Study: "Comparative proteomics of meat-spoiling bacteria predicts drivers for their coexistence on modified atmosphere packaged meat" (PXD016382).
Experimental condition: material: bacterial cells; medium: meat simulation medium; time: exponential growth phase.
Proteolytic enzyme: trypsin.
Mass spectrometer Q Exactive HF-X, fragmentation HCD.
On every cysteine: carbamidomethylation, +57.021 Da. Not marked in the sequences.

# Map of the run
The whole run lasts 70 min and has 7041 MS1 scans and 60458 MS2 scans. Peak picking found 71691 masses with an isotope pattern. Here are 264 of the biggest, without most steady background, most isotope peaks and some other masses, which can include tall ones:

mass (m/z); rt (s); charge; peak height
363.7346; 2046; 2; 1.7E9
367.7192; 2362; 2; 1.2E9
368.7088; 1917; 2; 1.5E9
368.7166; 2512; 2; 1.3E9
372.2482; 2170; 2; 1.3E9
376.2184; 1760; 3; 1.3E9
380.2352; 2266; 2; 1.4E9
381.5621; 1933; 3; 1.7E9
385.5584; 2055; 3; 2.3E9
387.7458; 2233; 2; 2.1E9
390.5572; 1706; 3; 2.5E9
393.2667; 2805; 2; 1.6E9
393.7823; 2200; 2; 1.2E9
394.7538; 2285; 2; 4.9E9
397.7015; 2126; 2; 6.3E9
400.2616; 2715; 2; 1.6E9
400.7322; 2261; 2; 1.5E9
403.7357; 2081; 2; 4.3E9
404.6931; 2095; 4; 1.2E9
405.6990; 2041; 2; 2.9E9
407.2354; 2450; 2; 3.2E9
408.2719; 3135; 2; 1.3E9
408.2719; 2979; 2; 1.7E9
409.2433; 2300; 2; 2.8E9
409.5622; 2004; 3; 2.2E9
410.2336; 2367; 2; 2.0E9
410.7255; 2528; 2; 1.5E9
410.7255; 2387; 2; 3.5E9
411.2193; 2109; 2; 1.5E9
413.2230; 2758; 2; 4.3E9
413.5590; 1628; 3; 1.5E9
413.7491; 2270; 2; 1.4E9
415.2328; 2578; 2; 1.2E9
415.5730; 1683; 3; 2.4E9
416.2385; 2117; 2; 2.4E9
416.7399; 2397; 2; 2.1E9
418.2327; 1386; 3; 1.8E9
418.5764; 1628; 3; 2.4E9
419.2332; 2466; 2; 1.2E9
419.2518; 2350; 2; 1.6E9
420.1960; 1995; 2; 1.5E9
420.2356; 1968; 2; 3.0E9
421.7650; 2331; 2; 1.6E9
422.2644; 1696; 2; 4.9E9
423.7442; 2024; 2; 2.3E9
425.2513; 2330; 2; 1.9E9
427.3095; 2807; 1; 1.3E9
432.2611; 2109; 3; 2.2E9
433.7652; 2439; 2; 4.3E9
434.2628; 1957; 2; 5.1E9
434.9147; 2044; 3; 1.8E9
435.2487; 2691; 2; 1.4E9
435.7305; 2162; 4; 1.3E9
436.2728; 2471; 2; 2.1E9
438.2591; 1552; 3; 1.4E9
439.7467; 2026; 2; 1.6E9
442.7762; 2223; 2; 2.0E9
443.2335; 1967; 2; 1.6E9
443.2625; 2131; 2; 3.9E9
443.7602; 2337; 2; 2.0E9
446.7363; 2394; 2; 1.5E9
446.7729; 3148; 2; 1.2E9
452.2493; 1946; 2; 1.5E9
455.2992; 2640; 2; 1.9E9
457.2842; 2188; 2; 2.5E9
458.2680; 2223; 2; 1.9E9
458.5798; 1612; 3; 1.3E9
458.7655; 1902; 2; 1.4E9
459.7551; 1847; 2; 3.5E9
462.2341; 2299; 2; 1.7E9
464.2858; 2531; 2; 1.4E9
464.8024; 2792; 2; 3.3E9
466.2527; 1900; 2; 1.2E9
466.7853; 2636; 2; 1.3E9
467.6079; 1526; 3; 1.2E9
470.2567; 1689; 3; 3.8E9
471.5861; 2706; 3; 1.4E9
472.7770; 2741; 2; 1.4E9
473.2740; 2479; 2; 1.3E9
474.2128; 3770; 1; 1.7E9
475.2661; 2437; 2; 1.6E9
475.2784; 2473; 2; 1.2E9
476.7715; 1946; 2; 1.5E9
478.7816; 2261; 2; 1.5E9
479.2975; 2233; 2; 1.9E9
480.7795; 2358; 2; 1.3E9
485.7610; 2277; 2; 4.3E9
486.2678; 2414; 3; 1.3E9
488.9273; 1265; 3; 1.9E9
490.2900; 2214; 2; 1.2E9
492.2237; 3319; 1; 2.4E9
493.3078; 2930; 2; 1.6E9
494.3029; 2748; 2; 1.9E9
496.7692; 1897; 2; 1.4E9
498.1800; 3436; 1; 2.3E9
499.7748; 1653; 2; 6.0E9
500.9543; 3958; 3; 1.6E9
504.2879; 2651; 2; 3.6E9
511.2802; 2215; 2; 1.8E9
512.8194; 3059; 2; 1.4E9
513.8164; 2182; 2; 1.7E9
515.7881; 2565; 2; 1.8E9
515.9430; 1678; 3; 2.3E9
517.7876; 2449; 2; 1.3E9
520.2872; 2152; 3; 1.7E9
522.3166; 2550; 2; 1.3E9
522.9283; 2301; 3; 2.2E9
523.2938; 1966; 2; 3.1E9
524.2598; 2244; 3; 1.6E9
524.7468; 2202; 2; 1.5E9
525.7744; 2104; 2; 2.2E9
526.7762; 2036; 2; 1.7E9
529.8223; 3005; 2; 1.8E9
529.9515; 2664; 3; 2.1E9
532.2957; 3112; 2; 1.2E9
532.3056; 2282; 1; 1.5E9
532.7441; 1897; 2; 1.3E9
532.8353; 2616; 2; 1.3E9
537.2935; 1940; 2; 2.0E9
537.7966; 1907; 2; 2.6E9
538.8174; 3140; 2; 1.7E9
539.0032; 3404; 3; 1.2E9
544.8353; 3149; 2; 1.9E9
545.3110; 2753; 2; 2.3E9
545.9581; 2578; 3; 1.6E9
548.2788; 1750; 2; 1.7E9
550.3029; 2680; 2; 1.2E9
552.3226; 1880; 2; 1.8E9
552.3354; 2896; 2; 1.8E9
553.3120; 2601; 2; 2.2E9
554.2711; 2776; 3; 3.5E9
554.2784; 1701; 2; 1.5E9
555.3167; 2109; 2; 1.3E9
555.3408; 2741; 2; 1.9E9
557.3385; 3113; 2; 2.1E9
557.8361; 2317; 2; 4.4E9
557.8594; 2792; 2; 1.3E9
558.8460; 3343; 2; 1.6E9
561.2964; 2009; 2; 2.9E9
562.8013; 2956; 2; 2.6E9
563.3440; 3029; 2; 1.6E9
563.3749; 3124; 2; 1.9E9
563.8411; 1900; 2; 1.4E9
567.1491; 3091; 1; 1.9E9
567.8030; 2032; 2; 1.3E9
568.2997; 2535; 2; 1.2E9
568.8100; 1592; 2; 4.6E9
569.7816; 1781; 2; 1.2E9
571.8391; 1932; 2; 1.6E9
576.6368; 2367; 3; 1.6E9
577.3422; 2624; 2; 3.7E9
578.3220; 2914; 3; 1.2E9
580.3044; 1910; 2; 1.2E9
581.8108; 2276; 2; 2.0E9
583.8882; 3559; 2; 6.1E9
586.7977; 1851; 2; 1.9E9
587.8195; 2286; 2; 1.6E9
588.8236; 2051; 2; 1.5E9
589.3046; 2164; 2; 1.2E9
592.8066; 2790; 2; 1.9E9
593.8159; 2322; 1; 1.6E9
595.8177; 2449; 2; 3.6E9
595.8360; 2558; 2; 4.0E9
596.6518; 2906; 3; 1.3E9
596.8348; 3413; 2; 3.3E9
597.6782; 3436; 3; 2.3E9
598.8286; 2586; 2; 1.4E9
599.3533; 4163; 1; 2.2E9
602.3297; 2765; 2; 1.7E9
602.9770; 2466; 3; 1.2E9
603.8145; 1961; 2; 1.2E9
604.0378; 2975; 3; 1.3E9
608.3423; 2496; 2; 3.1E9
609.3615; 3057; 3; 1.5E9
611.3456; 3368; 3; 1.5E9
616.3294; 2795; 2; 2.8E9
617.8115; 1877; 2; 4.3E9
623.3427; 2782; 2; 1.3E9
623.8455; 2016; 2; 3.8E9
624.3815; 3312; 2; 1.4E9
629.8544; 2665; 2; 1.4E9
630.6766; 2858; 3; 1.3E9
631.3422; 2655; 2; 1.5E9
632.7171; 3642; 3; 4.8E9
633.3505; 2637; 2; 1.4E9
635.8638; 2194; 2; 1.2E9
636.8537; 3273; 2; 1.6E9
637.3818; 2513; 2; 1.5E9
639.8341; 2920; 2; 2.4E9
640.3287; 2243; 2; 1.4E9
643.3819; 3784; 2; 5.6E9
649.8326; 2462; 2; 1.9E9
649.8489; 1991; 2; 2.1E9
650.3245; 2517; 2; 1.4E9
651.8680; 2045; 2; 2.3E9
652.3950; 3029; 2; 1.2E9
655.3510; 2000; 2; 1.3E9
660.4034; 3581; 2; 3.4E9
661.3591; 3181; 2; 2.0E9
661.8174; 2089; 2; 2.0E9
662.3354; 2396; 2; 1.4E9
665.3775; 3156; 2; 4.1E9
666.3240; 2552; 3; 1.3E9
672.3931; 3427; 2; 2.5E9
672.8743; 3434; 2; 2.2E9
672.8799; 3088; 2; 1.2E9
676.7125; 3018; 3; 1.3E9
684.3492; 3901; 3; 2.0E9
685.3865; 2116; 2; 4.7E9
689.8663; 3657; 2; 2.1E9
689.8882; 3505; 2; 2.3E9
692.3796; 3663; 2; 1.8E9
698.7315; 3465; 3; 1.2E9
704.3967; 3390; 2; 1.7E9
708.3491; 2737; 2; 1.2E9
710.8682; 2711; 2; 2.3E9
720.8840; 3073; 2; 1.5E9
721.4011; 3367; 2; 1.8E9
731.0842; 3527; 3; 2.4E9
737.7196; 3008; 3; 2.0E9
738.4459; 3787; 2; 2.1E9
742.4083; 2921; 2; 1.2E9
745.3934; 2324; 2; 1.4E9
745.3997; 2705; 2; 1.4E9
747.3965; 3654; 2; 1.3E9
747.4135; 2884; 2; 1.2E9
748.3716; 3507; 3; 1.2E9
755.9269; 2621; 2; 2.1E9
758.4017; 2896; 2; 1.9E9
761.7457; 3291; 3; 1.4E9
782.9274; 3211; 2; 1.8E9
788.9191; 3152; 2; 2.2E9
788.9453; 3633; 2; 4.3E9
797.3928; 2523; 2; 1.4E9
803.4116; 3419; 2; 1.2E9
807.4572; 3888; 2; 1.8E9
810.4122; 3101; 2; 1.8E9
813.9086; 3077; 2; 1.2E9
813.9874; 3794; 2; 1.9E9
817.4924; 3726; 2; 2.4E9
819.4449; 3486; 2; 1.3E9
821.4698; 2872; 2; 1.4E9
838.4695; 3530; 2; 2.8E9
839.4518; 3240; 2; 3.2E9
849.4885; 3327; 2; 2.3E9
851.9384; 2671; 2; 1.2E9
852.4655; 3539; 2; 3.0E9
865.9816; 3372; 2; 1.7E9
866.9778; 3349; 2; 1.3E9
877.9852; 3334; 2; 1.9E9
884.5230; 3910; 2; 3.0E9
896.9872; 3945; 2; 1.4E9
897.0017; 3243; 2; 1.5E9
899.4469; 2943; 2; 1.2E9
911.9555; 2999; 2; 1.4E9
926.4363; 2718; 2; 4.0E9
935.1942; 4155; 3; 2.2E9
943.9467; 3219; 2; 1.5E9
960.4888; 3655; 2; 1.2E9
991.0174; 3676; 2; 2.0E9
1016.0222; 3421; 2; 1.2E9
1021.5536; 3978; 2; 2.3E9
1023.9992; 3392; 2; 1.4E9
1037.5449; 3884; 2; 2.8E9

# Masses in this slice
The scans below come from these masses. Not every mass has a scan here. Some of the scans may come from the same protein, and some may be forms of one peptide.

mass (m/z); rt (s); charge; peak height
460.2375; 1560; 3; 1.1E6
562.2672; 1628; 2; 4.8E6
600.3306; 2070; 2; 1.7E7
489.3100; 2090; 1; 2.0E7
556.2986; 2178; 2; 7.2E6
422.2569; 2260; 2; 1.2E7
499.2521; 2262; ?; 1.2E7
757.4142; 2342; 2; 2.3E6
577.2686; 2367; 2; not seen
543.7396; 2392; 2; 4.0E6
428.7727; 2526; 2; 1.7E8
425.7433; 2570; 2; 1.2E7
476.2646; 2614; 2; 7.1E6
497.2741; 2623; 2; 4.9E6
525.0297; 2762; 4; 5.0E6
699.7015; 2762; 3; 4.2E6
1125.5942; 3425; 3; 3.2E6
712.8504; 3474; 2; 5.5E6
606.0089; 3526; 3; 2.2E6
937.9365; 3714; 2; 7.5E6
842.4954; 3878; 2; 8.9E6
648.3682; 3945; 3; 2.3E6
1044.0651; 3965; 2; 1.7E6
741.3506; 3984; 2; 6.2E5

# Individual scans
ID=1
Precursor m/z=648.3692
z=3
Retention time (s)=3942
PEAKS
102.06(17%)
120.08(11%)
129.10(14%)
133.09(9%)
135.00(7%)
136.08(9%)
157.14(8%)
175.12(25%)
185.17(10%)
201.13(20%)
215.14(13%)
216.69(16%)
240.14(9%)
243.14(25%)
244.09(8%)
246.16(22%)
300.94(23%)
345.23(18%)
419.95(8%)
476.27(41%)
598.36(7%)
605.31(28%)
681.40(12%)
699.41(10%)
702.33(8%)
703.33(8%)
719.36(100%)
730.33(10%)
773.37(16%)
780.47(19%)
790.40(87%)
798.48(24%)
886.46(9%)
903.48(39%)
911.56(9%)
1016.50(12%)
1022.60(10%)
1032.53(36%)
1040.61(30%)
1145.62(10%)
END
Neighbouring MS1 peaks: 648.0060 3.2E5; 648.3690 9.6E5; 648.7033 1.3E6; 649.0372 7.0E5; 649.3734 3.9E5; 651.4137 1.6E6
Possible peptides: {"EKNLLTVLELANEMVAR": "99%"}
Protein: DNA polymerase III PolC-type (polC, A0A1D2JQL0)
What each peak is: 102.06 [a1], 175.12 [y1], 201.13 [internal TV], 215.14 [internal LT], 240.14 [b2-H2O], 243.14 [internal LE], 244.09 [internal NE], 246.16 [y2], 345.23 [y3], 476.27 [y4], 598.36 [b5], 605.31 [y5], 681.40 [b6-H2O], 699.41 [b6], 702.33 [y6-NH3], 719.36 [y6], 773.37 [y7-NH3], 780.47 [b7-H2O], 790.40 [y7], 798.48 [b7], 886.46 [y8-NH3], 903.48 [y8], 911.56 [b8], 1022.60 [b9-H2O], 1032.53 [y9], 1040.61 [b9], 1145.62 [y10]

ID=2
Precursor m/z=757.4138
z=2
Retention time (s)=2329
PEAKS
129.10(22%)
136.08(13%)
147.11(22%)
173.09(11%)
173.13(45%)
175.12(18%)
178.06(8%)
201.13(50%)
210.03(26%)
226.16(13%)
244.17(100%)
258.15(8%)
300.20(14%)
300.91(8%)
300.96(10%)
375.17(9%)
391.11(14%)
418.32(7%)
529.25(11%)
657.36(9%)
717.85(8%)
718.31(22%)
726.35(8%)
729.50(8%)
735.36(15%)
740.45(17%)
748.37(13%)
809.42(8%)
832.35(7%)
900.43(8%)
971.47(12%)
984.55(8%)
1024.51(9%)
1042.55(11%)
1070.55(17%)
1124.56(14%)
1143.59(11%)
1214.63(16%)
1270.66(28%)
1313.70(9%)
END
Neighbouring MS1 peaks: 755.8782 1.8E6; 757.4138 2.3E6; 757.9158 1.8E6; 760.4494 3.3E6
Possible peptides: {"TVVATGNVHYLDPK": "90%"}
Protein: DNA polymerase III PolC-type (polC, A0A1D2JQL0)
What each peak is: 129.10 [y1-H2O], 136.08 [imm. Y], 147.11 [y1], 173.09 [internal AT], 173.13 [a2], 201.13 [b2], 226.16 [y2-H2O], 244.17 [y2], 300.20 [b3], 529.25 [internal HYLD], 657.36 [y12++], 1042.55 [b10], 1143.59 [y10], 1214.63 [y11], 1270.66 [b12], 1313.70 [y12]

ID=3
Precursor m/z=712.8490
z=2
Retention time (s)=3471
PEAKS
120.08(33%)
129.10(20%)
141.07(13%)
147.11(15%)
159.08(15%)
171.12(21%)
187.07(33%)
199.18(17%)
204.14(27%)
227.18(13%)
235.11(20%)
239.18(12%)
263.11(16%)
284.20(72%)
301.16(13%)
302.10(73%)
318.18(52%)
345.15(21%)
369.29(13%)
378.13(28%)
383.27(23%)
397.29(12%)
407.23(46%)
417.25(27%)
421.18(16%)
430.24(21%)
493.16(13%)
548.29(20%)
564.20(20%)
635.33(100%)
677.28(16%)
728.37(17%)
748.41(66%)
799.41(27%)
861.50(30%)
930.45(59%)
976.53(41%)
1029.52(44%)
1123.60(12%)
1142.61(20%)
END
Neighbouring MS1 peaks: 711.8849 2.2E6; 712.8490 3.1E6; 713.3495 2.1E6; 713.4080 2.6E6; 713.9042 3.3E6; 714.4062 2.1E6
Possible peptides: {"ADDFDLISMVNGK": "99%"}
Protein: DNA polymerase III PolC-type (polC, A0A1D2JQL0)
What each peak is: 120.08 [imm. F], 129.10 [y1-H2O], 147.11 [y1], 159.08 [a2], 187.07 [b2], 199.18 [internal LI-CO], 204.14 [y2], 227.18 [internal LI], 235.11 [internal DF-CO], 263.11 [internal DF], 301.16 [y3-NH3], 302.10 [b3], 318.18 [y3], 378.13 [internal DDF], 417.25 [y4], 493.16 [internal DDFD], 548.29 [y5], 564.20 [b5], 635.33 [y6], 677.28 [b6], 748.41 [y7], 861.50 [y8], 976.53 [y9], 1123.60 [y10]

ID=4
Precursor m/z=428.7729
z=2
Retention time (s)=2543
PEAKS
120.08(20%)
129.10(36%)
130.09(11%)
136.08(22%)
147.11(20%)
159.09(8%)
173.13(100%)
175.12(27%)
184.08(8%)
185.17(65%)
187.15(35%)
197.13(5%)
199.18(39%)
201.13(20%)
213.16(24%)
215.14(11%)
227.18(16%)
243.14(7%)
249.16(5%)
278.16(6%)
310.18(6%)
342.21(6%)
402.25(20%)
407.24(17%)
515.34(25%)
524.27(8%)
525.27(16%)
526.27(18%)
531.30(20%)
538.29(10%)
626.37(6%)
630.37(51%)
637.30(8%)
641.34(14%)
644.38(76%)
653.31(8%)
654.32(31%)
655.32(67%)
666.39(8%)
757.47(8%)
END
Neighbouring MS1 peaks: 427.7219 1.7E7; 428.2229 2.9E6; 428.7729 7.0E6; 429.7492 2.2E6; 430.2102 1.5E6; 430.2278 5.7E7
Possible peptides: {"VIELGAVR": "75%", "VIEILNR": "25%"}
Different peptides fit this precursor.
Protein: DNA polymerase III PolC-type (polC, A0A1D2JQL0), if the peptide is right
What each peak is (best match): 175.12 [y1], 185.17 [a2], 213.16 [b2], 342.21 [b3], 402.25 [y4], 515.34 [y5], 626.37 [y6-H2O], 644.38 [y6], 757.47 [y7]

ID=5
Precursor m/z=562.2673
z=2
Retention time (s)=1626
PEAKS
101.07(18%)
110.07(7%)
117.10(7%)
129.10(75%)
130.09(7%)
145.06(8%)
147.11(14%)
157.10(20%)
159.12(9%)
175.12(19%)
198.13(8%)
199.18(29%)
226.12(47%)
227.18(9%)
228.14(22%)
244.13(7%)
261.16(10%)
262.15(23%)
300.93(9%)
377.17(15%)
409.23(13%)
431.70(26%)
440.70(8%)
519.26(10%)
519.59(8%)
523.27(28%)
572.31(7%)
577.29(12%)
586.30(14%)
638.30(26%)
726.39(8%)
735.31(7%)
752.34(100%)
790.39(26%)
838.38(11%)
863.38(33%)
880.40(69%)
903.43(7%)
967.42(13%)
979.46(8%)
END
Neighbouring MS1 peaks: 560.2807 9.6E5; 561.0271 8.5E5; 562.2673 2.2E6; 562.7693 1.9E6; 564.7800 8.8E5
Possible peptides: {"GSVQNDNFSR": "99%"}
Protein: DNA polymerase III PolC-type (polC, A0A1D2JQL0)
What each peak is: 101.07 [imm. Q], 145.06 [b2], 175.12 [y1], 226.12 [b3-H2O], 228.14 [internal VQ], 244.13 [b3], 262.15 [y2], 409.23 [y3], 431.70 [y7-H2O++], 440.70 [y7++], 523.27 [y4], 638.30 [y5], 735.31 [y6-NH3], 752.34 [y6], 863.38 [y7-NH3], 880.40 [y7]
Apparently also in the isolation window: GVENM[Oxidation]SIDDK/2 at m/z 562.26, with 147.11 [y1], 157.10 [b2], 377.17 [y3], 577.29 [y5], 838.38 [y7], 967.42 [y8]

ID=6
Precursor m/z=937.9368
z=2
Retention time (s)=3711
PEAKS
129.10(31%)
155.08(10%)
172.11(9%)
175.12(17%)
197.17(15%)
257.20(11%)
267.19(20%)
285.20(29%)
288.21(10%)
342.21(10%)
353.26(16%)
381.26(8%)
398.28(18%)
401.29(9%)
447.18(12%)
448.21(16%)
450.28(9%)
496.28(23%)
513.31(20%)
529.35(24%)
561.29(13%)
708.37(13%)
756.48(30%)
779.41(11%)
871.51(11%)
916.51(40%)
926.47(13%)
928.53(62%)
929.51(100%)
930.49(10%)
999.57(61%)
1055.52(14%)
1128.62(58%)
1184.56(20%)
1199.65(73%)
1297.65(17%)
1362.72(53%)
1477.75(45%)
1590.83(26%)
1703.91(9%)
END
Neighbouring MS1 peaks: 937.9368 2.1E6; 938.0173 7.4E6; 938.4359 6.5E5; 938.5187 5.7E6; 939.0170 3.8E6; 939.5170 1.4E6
Possible peptides: {"TTDEMLEEFAFLGEDK": "90%"}
Protein: DNA polymerase III PolC-type (polC, A0A1D2JQL0)
What each peak is: 129.10 [y1-H2O], 447.18 [b4], 448.21 [y4], 561.29 [y5], 708.37 [y6], 779.41 [y7], 926.47 [y8], 1055.52 [y9], 1184.56 [y10], 1297.65 [y11]

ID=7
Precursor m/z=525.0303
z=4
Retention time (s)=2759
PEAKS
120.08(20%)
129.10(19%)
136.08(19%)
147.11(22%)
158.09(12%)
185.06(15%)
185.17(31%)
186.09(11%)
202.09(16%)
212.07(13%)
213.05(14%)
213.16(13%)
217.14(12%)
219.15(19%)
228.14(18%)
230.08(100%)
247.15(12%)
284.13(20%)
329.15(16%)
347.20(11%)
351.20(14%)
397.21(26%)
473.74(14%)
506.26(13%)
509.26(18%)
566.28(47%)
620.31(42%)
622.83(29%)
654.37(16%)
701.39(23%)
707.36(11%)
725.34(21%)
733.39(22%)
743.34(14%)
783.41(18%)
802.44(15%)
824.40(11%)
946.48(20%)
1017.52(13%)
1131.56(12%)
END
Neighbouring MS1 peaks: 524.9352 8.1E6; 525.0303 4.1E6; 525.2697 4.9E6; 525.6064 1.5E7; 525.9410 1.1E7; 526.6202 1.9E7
Possible peptides: {"VLTEALGNSFDHIHSSELK": "60%", "something unlisted": "40%"}
Protein: DNA polymerase III PolC-type (polC, A0A1D2JQL0), if the peptide is right
What each peak is: 120.08 [imm. F], 147.11 [y1], 185.17 [a2], 213.16 [b2]

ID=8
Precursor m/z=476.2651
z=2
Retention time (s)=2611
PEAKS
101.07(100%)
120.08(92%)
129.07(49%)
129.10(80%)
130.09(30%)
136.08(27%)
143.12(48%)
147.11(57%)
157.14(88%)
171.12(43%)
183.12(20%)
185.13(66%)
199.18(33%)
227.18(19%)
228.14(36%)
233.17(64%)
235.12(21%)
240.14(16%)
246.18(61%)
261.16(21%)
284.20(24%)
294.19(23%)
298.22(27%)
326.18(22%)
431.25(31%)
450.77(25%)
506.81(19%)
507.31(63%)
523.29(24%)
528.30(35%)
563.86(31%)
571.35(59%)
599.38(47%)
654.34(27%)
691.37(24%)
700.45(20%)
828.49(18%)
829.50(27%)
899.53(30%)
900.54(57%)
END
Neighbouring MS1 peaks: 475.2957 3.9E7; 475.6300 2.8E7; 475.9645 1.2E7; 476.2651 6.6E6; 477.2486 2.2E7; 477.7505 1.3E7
Possible peptides: {"FLYPHFK": "99%"}
Protein: DNA polymerase III PolC-type (polC, A0A1D2JQL0)
What each peak is: 120.08 [imm. F], 129.10 [y1-H2O], 130.09 [y1-NH3], 136.08 [imm. Y], 147.11 [y1], 233.17 [a2], 261.16 [b2], 294.19 [y2], 431.25 [y3], 528.30 [y4], 691.37 [y5]
Apparently also in the isolation window: GAVAILAEKPVEVK/3 at m/z 475.30, with 129.07 [b2], 228.14 [b3], 246.18 [y2], 571.35 [y5], 828.49 [y7], 899.53 [y8]

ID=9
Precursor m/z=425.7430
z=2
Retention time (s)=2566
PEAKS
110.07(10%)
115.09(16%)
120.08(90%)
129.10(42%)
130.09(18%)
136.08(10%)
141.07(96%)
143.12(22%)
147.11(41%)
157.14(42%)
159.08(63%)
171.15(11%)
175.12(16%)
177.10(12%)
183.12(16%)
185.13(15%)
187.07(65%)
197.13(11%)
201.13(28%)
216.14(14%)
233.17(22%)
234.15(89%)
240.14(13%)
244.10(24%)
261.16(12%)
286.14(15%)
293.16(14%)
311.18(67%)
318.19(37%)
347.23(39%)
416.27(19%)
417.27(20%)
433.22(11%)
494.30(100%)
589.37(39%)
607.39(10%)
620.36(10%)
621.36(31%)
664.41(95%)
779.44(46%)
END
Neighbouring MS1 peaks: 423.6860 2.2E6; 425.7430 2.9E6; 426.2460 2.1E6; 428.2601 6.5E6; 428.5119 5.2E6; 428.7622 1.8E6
Possible peptides: {"ADGIFLSK": "99%"}
Protein: DNA polymerase III PolC-type (polC, A0A1D2JQL0)
What each peak is: 120.08 [imm. F], 129.10 [y1-H2O], 130.09 [y1-NH3], 147.11 [y1], 159.08 [a2], 183.12 [internal LS-H2O], 187.07 [b2], 201.13 [internal LS], 216.14 [y2-H2O], 233.17 [internal IF-CO], 234.15 [y2], 244.10 [b3], 261.16 [internal IF], 318.19 [internal GIF], 347.23 [y3], 494.30 [y4], 607.39 [y5], 664.41 [y6], 779.44 [y7]
Apparently also in the isolation window: EVGFGLAR/2 at m/z 424.74, with 175.12 [y1], 286.14 [b3], 416.27 [y4], 433.22 [b4], 620.36 [y6]

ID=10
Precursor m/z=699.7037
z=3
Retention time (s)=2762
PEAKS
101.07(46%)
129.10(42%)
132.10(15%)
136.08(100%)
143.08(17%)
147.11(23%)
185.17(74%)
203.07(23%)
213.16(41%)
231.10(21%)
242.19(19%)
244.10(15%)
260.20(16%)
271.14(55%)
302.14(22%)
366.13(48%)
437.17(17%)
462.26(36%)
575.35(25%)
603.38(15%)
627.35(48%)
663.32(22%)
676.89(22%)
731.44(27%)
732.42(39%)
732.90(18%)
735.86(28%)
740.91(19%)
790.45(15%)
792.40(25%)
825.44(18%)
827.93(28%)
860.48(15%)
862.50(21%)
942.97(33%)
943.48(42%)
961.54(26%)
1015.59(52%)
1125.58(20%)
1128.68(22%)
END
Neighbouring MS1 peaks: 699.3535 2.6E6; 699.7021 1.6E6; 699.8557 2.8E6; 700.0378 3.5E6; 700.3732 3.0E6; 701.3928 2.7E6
Possible peptides: {"VLTEALGNSFDHIHSSELK": "90%"}
Protein: DNA polymerase III PolC-type (polC, A0A1D2JQL0)
What each peak is: 129.10 [y1-H2O], 147.11 [y1], 185.17 [a2], 213.16 [b2], 242.19 [y2-H2O], 260.20 [y2], 302.14 [internal TEA], 735.86 [y13++], 792.40 [y14++], 827.93 [y15++], 942.97 [y17++], 943.48 [y17++ iso1]
Apparently also in the isolation window: SDYATEGVLKSDI/2 at m/z 699.35, with 132.10 [y1], 203.07 [b2], 366.13 [b3], 437.17 [b4], 462.26 [y4], 575.35 [y5], 731.44 [y7], 860.48 [y8], 961.54 [y9]

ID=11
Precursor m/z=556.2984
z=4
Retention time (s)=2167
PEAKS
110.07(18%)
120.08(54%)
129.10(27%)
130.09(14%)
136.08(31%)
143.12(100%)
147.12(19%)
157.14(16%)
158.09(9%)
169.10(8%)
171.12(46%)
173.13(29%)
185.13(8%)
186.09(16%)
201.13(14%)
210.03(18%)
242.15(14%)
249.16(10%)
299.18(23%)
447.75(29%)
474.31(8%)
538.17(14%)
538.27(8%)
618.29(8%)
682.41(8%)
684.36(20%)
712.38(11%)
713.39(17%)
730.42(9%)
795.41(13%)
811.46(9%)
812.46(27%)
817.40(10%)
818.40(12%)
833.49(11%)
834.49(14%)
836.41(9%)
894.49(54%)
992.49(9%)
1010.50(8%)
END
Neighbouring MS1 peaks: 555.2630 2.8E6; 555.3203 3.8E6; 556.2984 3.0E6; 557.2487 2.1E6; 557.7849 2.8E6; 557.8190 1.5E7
Possible peptides: {"AVAITDHSVAQSFPDAHAAGKK with an M+1 precursor": "60%", "something unlisted": "40%"}
Protein: DNA polymerase III PolC-type (polC, A0A1D2JQL0), if the peptide is right
What each peak is: 110.07 [imm. H], 120.08 [imm. F], 129.10 [y1-H2O], 130.09 [y1-NH3], 143.12 [a2], 147.12 [y1], 157.14 [internal AI-CO], 171.12 [b2], 185.13 [internal AI], 242.15 [b3], 299.18 [internal VAQ], 447.75 [y9++], 474.31 [y5], 682.41 [y7], 684.36 [y20+++], 795.41 [b8], 894.49 [y9]

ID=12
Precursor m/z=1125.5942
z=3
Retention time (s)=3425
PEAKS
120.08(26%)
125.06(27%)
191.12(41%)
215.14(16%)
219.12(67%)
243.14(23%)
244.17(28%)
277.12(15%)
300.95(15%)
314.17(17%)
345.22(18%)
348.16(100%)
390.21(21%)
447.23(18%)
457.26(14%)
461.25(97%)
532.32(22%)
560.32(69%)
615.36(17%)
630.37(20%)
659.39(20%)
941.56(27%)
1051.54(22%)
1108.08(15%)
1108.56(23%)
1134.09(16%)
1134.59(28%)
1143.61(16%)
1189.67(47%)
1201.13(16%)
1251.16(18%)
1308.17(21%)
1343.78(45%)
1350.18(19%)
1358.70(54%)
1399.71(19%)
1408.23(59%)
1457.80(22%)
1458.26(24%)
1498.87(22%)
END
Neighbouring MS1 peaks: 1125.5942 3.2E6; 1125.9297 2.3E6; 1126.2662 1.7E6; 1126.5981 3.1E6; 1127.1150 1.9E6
Possible peptides: {"AFELVVTNTNAIADQCEPIVPVKDELYTPK": "90%"}
Protein: DNA polymerase III PolC-type (polC, A0A1D2JQL0)
What each peak is: 120.08 [imm. F], 191.12 [a2], 215.14 [internal EL-CO], 219.12 [b2], 243.14 [internal EL], 244.17 [y2], 277.12 [internal FE], 345.22 [y3], 348.16 [b3], 390.21 [internal FEL], 461.25 [b4], 532.32 [a5], 560.32 [b5], 659.39 [b6], 1051.54 [y18++], 1108.08 [y19++], 1134.59 [y20-H2O++], 1143.61 [y20++], 1189.67 [y10], 1251.16 [y22++], 1308.17 [y23++], 1350.18 [y24-NH3++], 1358.70 [y24++], 1399.71 [y25-NH3++], 1408.23 [y25++], 1498.87 [y13]

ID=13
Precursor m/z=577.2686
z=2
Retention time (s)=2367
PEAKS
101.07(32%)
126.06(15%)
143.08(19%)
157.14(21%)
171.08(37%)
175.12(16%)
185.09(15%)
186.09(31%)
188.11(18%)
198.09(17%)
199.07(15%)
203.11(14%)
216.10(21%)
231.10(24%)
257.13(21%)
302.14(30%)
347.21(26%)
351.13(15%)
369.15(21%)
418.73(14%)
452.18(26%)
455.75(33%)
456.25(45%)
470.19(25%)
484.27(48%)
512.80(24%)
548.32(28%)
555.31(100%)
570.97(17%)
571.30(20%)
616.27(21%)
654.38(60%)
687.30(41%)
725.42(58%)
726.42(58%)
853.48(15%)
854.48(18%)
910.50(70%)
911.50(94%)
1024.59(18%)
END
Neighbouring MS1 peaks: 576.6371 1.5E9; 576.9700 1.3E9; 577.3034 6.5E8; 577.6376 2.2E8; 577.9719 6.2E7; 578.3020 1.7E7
Possible peptides: no confident match

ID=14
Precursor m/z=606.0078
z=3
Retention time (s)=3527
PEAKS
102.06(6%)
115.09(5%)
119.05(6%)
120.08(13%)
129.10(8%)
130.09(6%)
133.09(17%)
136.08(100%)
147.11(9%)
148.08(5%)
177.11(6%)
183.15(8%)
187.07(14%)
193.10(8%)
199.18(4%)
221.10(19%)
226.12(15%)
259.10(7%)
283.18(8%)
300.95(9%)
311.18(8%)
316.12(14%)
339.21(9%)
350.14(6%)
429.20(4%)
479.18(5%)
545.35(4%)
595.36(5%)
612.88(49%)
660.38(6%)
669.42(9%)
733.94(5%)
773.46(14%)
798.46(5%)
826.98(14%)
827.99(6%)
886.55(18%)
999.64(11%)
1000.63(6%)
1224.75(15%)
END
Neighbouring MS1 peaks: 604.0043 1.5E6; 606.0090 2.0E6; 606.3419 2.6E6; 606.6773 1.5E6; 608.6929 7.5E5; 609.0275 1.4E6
Possible peptides: {"YGEELPQIIIDRLEK": "99%"}
Protein: DNA polymerase III PolC-type (polC, A0A1D2JQL0)
What each peak is: 102.06 [imm. E], 129.10 [y1-H2O], 130.09 [y1-NH3], 136.08 [imm. Y], 147.11 [y1], 187.07 [internal GE], 193.10 [a2], 221.10 [b2], 226.12 [internal PQ], 259.10 [internal EE], 316.12 [internal GEE], 339.21 [internal LPQ], 350.14 [b3], 429.20 [internal GEEL], 479.18 [b4], 545.35 [y4], 612.88 [y10++], 660.38 [y5], 669.42 [y11++], 733.94 [y12++], 773.46 [y6], 798.46 [y13++], 826.98 [y14++], 886.55 [y7], 999.64 [y8], 1224.75 [y10]

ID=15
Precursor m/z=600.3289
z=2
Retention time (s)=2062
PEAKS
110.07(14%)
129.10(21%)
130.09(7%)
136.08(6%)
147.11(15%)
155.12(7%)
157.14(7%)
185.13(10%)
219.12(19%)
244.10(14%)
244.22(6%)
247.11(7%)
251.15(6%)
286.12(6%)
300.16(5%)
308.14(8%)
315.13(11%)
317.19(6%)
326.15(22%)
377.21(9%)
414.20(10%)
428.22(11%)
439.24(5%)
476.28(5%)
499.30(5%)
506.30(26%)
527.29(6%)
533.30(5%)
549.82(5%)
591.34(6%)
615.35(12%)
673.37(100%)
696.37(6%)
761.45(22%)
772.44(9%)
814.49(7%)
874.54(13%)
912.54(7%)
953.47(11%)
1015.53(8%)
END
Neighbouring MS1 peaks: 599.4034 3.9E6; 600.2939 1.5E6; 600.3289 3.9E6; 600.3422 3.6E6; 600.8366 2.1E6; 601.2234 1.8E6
Possible peptides: {"IADQVPSVSQR": "90%"}
Protein: DNA polymerase III PolC-type (polC, A0A1D2JQL0)
What each peak is: 157.14 [a2], 185.13 [b2], 300.16 [b3], 315.13 [internal ADQ], 414.20 [internal ADQV], 428.22 [b4], 499.30 [a5], 527.29 [b5], 673.37 [y6], 772.44 [y7], 1015.53 [y9]
Apparently also in the isolation window: M[Oxidation]VEQYGDLTK/2 at m/z 600.29, with 147.11 [y1], 247.11 [b2], 476.28 [y4], 533.30 [y5], 696.37 [y6], 953.47 [y8]

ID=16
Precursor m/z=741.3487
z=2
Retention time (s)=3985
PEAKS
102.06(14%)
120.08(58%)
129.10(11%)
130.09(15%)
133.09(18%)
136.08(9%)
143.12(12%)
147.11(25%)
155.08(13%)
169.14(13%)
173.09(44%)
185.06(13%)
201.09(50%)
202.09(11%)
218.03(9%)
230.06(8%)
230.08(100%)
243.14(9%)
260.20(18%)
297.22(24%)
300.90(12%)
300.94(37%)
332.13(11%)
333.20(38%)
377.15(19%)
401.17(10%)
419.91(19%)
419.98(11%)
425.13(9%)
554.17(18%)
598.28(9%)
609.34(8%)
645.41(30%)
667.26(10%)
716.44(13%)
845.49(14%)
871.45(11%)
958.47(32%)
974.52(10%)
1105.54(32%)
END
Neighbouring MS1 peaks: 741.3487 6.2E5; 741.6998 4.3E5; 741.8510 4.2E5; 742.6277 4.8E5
Possible peptides: {"DNFFSDFYIWK": "99%"}
Protein: oligo-1,6-glucosidase (CNY62_08285, A0A1D2LX56)
What each peak is: 120.08 [imm. F], 129.10 [y1-H2O], 130.09 [y1-NH3], 136.08 [imm. Y], 147.11 [y1], 202.09 [a2], 230.08 [b2], 333.20 [y2], 377.15 [b3], 609.34 [y4], 871.45 [y6], 958.47 [y7], 1105.54 [y8]

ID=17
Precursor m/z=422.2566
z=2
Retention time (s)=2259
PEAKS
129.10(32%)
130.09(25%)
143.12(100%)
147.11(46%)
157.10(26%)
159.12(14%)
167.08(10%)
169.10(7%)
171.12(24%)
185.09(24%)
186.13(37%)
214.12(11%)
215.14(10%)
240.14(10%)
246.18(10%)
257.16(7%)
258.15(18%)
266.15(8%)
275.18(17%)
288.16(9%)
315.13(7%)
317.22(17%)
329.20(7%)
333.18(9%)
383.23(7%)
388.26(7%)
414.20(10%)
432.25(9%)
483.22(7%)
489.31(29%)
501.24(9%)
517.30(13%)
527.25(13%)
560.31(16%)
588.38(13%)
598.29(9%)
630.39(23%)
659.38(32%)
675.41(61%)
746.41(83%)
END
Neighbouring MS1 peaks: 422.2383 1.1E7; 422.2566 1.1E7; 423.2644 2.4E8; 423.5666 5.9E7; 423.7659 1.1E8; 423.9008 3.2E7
Possible peptides: {"NVIALGEK": "95%"}
Protein: DNA polymerase III PolC-type (polC, A0A1D2JQL0)
What each peak is: 129.10 [y1-H2O], 130.09 [y1-NH3], 147.11 [y1], 186.13 [a2], 214.12 [b2], 258.15 [y2-H2O], 333.18 [y3], 517.30 [y5], 630.39 [y6]

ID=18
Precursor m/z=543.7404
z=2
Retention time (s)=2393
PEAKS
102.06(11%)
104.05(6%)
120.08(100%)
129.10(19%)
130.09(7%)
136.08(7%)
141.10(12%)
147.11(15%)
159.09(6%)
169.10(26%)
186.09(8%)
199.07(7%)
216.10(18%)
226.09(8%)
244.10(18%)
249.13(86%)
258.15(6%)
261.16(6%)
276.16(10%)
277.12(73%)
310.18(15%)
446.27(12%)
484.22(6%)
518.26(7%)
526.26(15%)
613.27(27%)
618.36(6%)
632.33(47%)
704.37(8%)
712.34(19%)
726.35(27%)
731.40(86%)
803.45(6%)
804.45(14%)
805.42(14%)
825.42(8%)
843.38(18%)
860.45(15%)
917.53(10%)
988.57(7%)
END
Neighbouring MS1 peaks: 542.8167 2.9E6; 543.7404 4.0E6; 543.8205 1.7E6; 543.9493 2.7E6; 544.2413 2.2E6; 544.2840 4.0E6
Possible peptides: {"NEMWSEYK": "99%"}
Protein: 5'-3' exonuclease (exnP, A0A2X0QF87)
What each peak is: 102.06 [imm. E], 104.05 [imm. M], 129.10 [y1-H2O], 130.09 [y1-NH3], 136.08 [imm. Y], 147.11 [y1], 159.09 [imm. W], 216.10 [a2], 226.09 [b2-H2O], 244.10 [b2], 310.18 [y2], 526.26 [y4], 712.34 [y5], 843.38 [y6]

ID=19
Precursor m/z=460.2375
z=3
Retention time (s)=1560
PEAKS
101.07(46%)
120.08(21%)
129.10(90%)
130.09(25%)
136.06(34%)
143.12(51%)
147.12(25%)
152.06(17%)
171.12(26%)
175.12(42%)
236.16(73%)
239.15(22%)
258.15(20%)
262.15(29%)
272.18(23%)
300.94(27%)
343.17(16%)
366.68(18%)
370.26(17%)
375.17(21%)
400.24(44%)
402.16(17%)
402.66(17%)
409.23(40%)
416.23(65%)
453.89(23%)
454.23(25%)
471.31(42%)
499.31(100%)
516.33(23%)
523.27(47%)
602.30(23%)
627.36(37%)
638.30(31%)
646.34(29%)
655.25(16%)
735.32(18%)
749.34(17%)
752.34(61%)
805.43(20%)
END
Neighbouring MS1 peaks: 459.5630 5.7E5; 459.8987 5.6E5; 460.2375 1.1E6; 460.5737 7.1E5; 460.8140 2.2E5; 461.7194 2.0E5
Compared with scan 5, this peptide measures about 255.17 Da heavier. Shared peaks include scan 5's y1, y2, y3, y4, y5 and y6. Moved by the same mass: scan 5's b2 to 400.24 (b4 here), b3 to 499.31 (b5 here).
Possible peptides: {"VRGSVQNDNFSR": "99%"}
Protein: DNA polymerase III PolC-type (polC, A0A1D2JQL0)
What each peak is: 101.07 [imm. Q], 120.08 [imm. F], 175.12 [y1], 239.15 [b2-NH3], 262.15 [y2], 400.24 [b4], 409.23 [y3], 471.31 [a5], 499.31 [b5], 523.27 [y4], 627.36 [b6], 638.30 [y5], 735.32 [y6-NH3], 752.34 [y6]

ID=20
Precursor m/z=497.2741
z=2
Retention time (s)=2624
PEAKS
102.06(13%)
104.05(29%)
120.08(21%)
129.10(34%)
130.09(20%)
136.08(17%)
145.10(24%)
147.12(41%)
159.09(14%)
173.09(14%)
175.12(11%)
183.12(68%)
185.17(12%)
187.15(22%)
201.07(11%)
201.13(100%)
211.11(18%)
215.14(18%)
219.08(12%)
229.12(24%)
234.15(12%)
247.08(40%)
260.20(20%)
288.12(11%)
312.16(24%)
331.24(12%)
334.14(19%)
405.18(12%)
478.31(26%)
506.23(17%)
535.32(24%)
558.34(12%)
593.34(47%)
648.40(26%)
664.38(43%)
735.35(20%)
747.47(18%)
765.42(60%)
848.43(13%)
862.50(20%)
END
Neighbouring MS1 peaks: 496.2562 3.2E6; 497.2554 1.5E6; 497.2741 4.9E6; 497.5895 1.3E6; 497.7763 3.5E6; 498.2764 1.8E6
Possible peptides: {"MDVITSISK": "98%"}
Protein: oligo-1,6-glucosidase (CNY62_08285, A0A1D2LX56)
What each peak is: 104.05 [imm. M], 129.10 [y1-H2O], 130.09 [y1-NH3], 147.12 [y1], 219.08 [a2], 234.15 [y2], 247.08 [b2], 535.32 [y5], 648.40 [y6], 747.47 [y7], 862.50 [y8]
Apparently also in the isolation window: EVTADFAIK/2 at m/z 497.27, with 229.12 [b2], 260.20 [y2], 331.24 [y3], 478.31 [y4], 593.34 [y5], 664.38 [y6], 765.42 [y7]

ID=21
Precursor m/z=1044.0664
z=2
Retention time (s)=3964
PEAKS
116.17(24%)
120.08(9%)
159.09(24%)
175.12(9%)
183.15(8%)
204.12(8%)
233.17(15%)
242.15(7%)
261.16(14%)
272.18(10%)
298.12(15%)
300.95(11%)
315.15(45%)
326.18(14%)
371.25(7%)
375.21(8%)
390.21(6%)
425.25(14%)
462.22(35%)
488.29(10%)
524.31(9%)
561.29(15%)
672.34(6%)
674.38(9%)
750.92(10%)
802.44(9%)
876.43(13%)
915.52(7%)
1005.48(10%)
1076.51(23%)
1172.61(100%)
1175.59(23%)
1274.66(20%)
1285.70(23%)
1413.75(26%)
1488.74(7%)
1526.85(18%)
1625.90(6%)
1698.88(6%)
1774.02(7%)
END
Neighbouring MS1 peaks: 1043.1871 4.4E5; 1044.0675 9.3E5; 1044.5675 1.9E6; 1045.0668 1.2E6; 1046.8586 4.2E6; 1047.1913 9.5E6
Possible peptides: {"WQFVIQIPTYLTGTTYR": "90%"}
Protein: DNA polymerase III PolC-type (polC, A0A1D2JQL0)
What each peak is: 120.08 [imm. F], 159.09 [imm. W], 175.12 [y1], 242.15 [internal IQ], 298.12 [b2-NH3], 315.15 [b2], 375.21 [internal QFV], 462.22 [b3], 488.29 [internal QFVI], 561.29 [b4], 674.38 [b5], 802.44 [b6], 915.52 [b7], 1172.61 [y10], 1285.70 [y11], 1413.75 [y12], 1526.85 [y13], 1625.90 [y14]

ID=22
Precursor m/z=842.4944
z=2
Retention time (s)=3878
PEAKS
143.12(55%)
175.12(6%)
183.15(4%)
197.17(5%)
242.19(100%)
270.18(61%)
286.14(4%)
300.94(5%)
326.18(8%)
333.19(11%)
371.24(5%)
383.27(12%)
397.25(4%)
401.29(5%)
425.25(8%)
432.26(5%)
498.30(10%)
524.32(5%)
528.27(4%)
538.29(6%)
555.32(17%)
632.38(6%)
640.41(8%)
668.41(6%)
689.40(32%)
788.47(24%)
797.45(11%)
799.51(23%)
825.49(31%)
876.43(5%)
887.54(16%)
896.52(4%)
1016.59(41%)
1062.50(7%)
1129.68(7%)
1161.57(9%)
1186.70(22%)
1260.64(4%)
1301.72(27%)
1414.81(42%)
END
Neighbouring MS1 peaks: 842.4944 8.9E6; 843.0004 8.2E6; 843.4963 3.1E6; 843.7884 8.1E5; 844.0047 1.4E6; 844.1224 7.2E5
Possible peptides: no reliable match

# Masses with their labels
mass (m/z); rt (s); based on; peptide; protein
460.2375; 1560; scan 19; VRGSVQNDNFSR; polC
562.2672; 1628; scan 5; GSVQNDNFSR; polC
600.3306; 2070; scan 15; IADQVPSVSQR; polC
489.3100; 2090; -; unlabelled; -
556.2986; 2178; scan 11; AVAITDHSVAQSFPDAHAAGKK with an M+1 precursor (uncertain); polC, if the peptide is right
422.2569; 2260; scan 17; NVIALGEK; polC
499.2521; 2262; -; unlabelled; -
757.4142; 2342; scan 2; TVVATGNVHYLDPK; polC
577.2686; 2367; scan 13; unlabelled; -
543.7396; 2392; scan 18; NEMWSEYK; exnP
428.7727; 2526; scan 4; VIELGAVR (uncertain); polC, if the peptide is right
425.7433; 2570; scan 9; ADGIFLSK; polC
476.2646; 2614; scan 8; FLYPHFK; polC
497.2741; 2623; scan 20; MDVITSISK; oligo-1,6-glucosidase (A0A1D2LX56)
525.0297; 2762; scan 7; VLTEALGNSFDHIHSSELK (uncertain); polC, if the peptide is right
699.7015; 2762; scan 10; VLTEALGNSFDHIHSSELK; polC
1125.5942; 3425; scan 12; AFELVVTNTNAIADQCEPIVPVKDELYTPK; polC
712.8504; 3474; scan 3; ADDFDLISMVNGK; polC
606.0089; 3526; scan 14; YGEELPQIIIDRLEK; polC
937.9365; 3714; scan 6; TTDEMLEEFAFLGEDK; polC
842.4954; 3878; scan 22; unlabelled; -
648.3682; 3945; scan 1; EKNLLTVLELANEMVAR; polC
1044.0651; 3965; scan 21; WQFVIQIPTYLTGTTYR; polC
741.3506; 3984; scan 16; DNFFSDFYIWK; oligo-1,6-glucosidase (A0A1D2LX56)

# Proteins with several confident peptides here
- Scans 1, 2, 3, 5, 6, 8, 9, 10, 12, 14, 15, 17, 19 and 21: 14 peptides of DNA polymerase III PolC-type (polC, A0A1D2JQL0). These scans cover residues 46-81, 116-126, 300-311, 541-547, 721-728, 732-745, 775-820, 840-854, 1301-1313, 1334-1350 and 1397-1404 of its 1439 residues. Scans 4, 7 and 11 may belong here too.
- Scans 16 and 20: 2 peptides of oligo-1,6-glucosidase (CNY62_08285, A0A1D2LX56). These scans cover residues 119-129 and 199-207 of its 560 residues.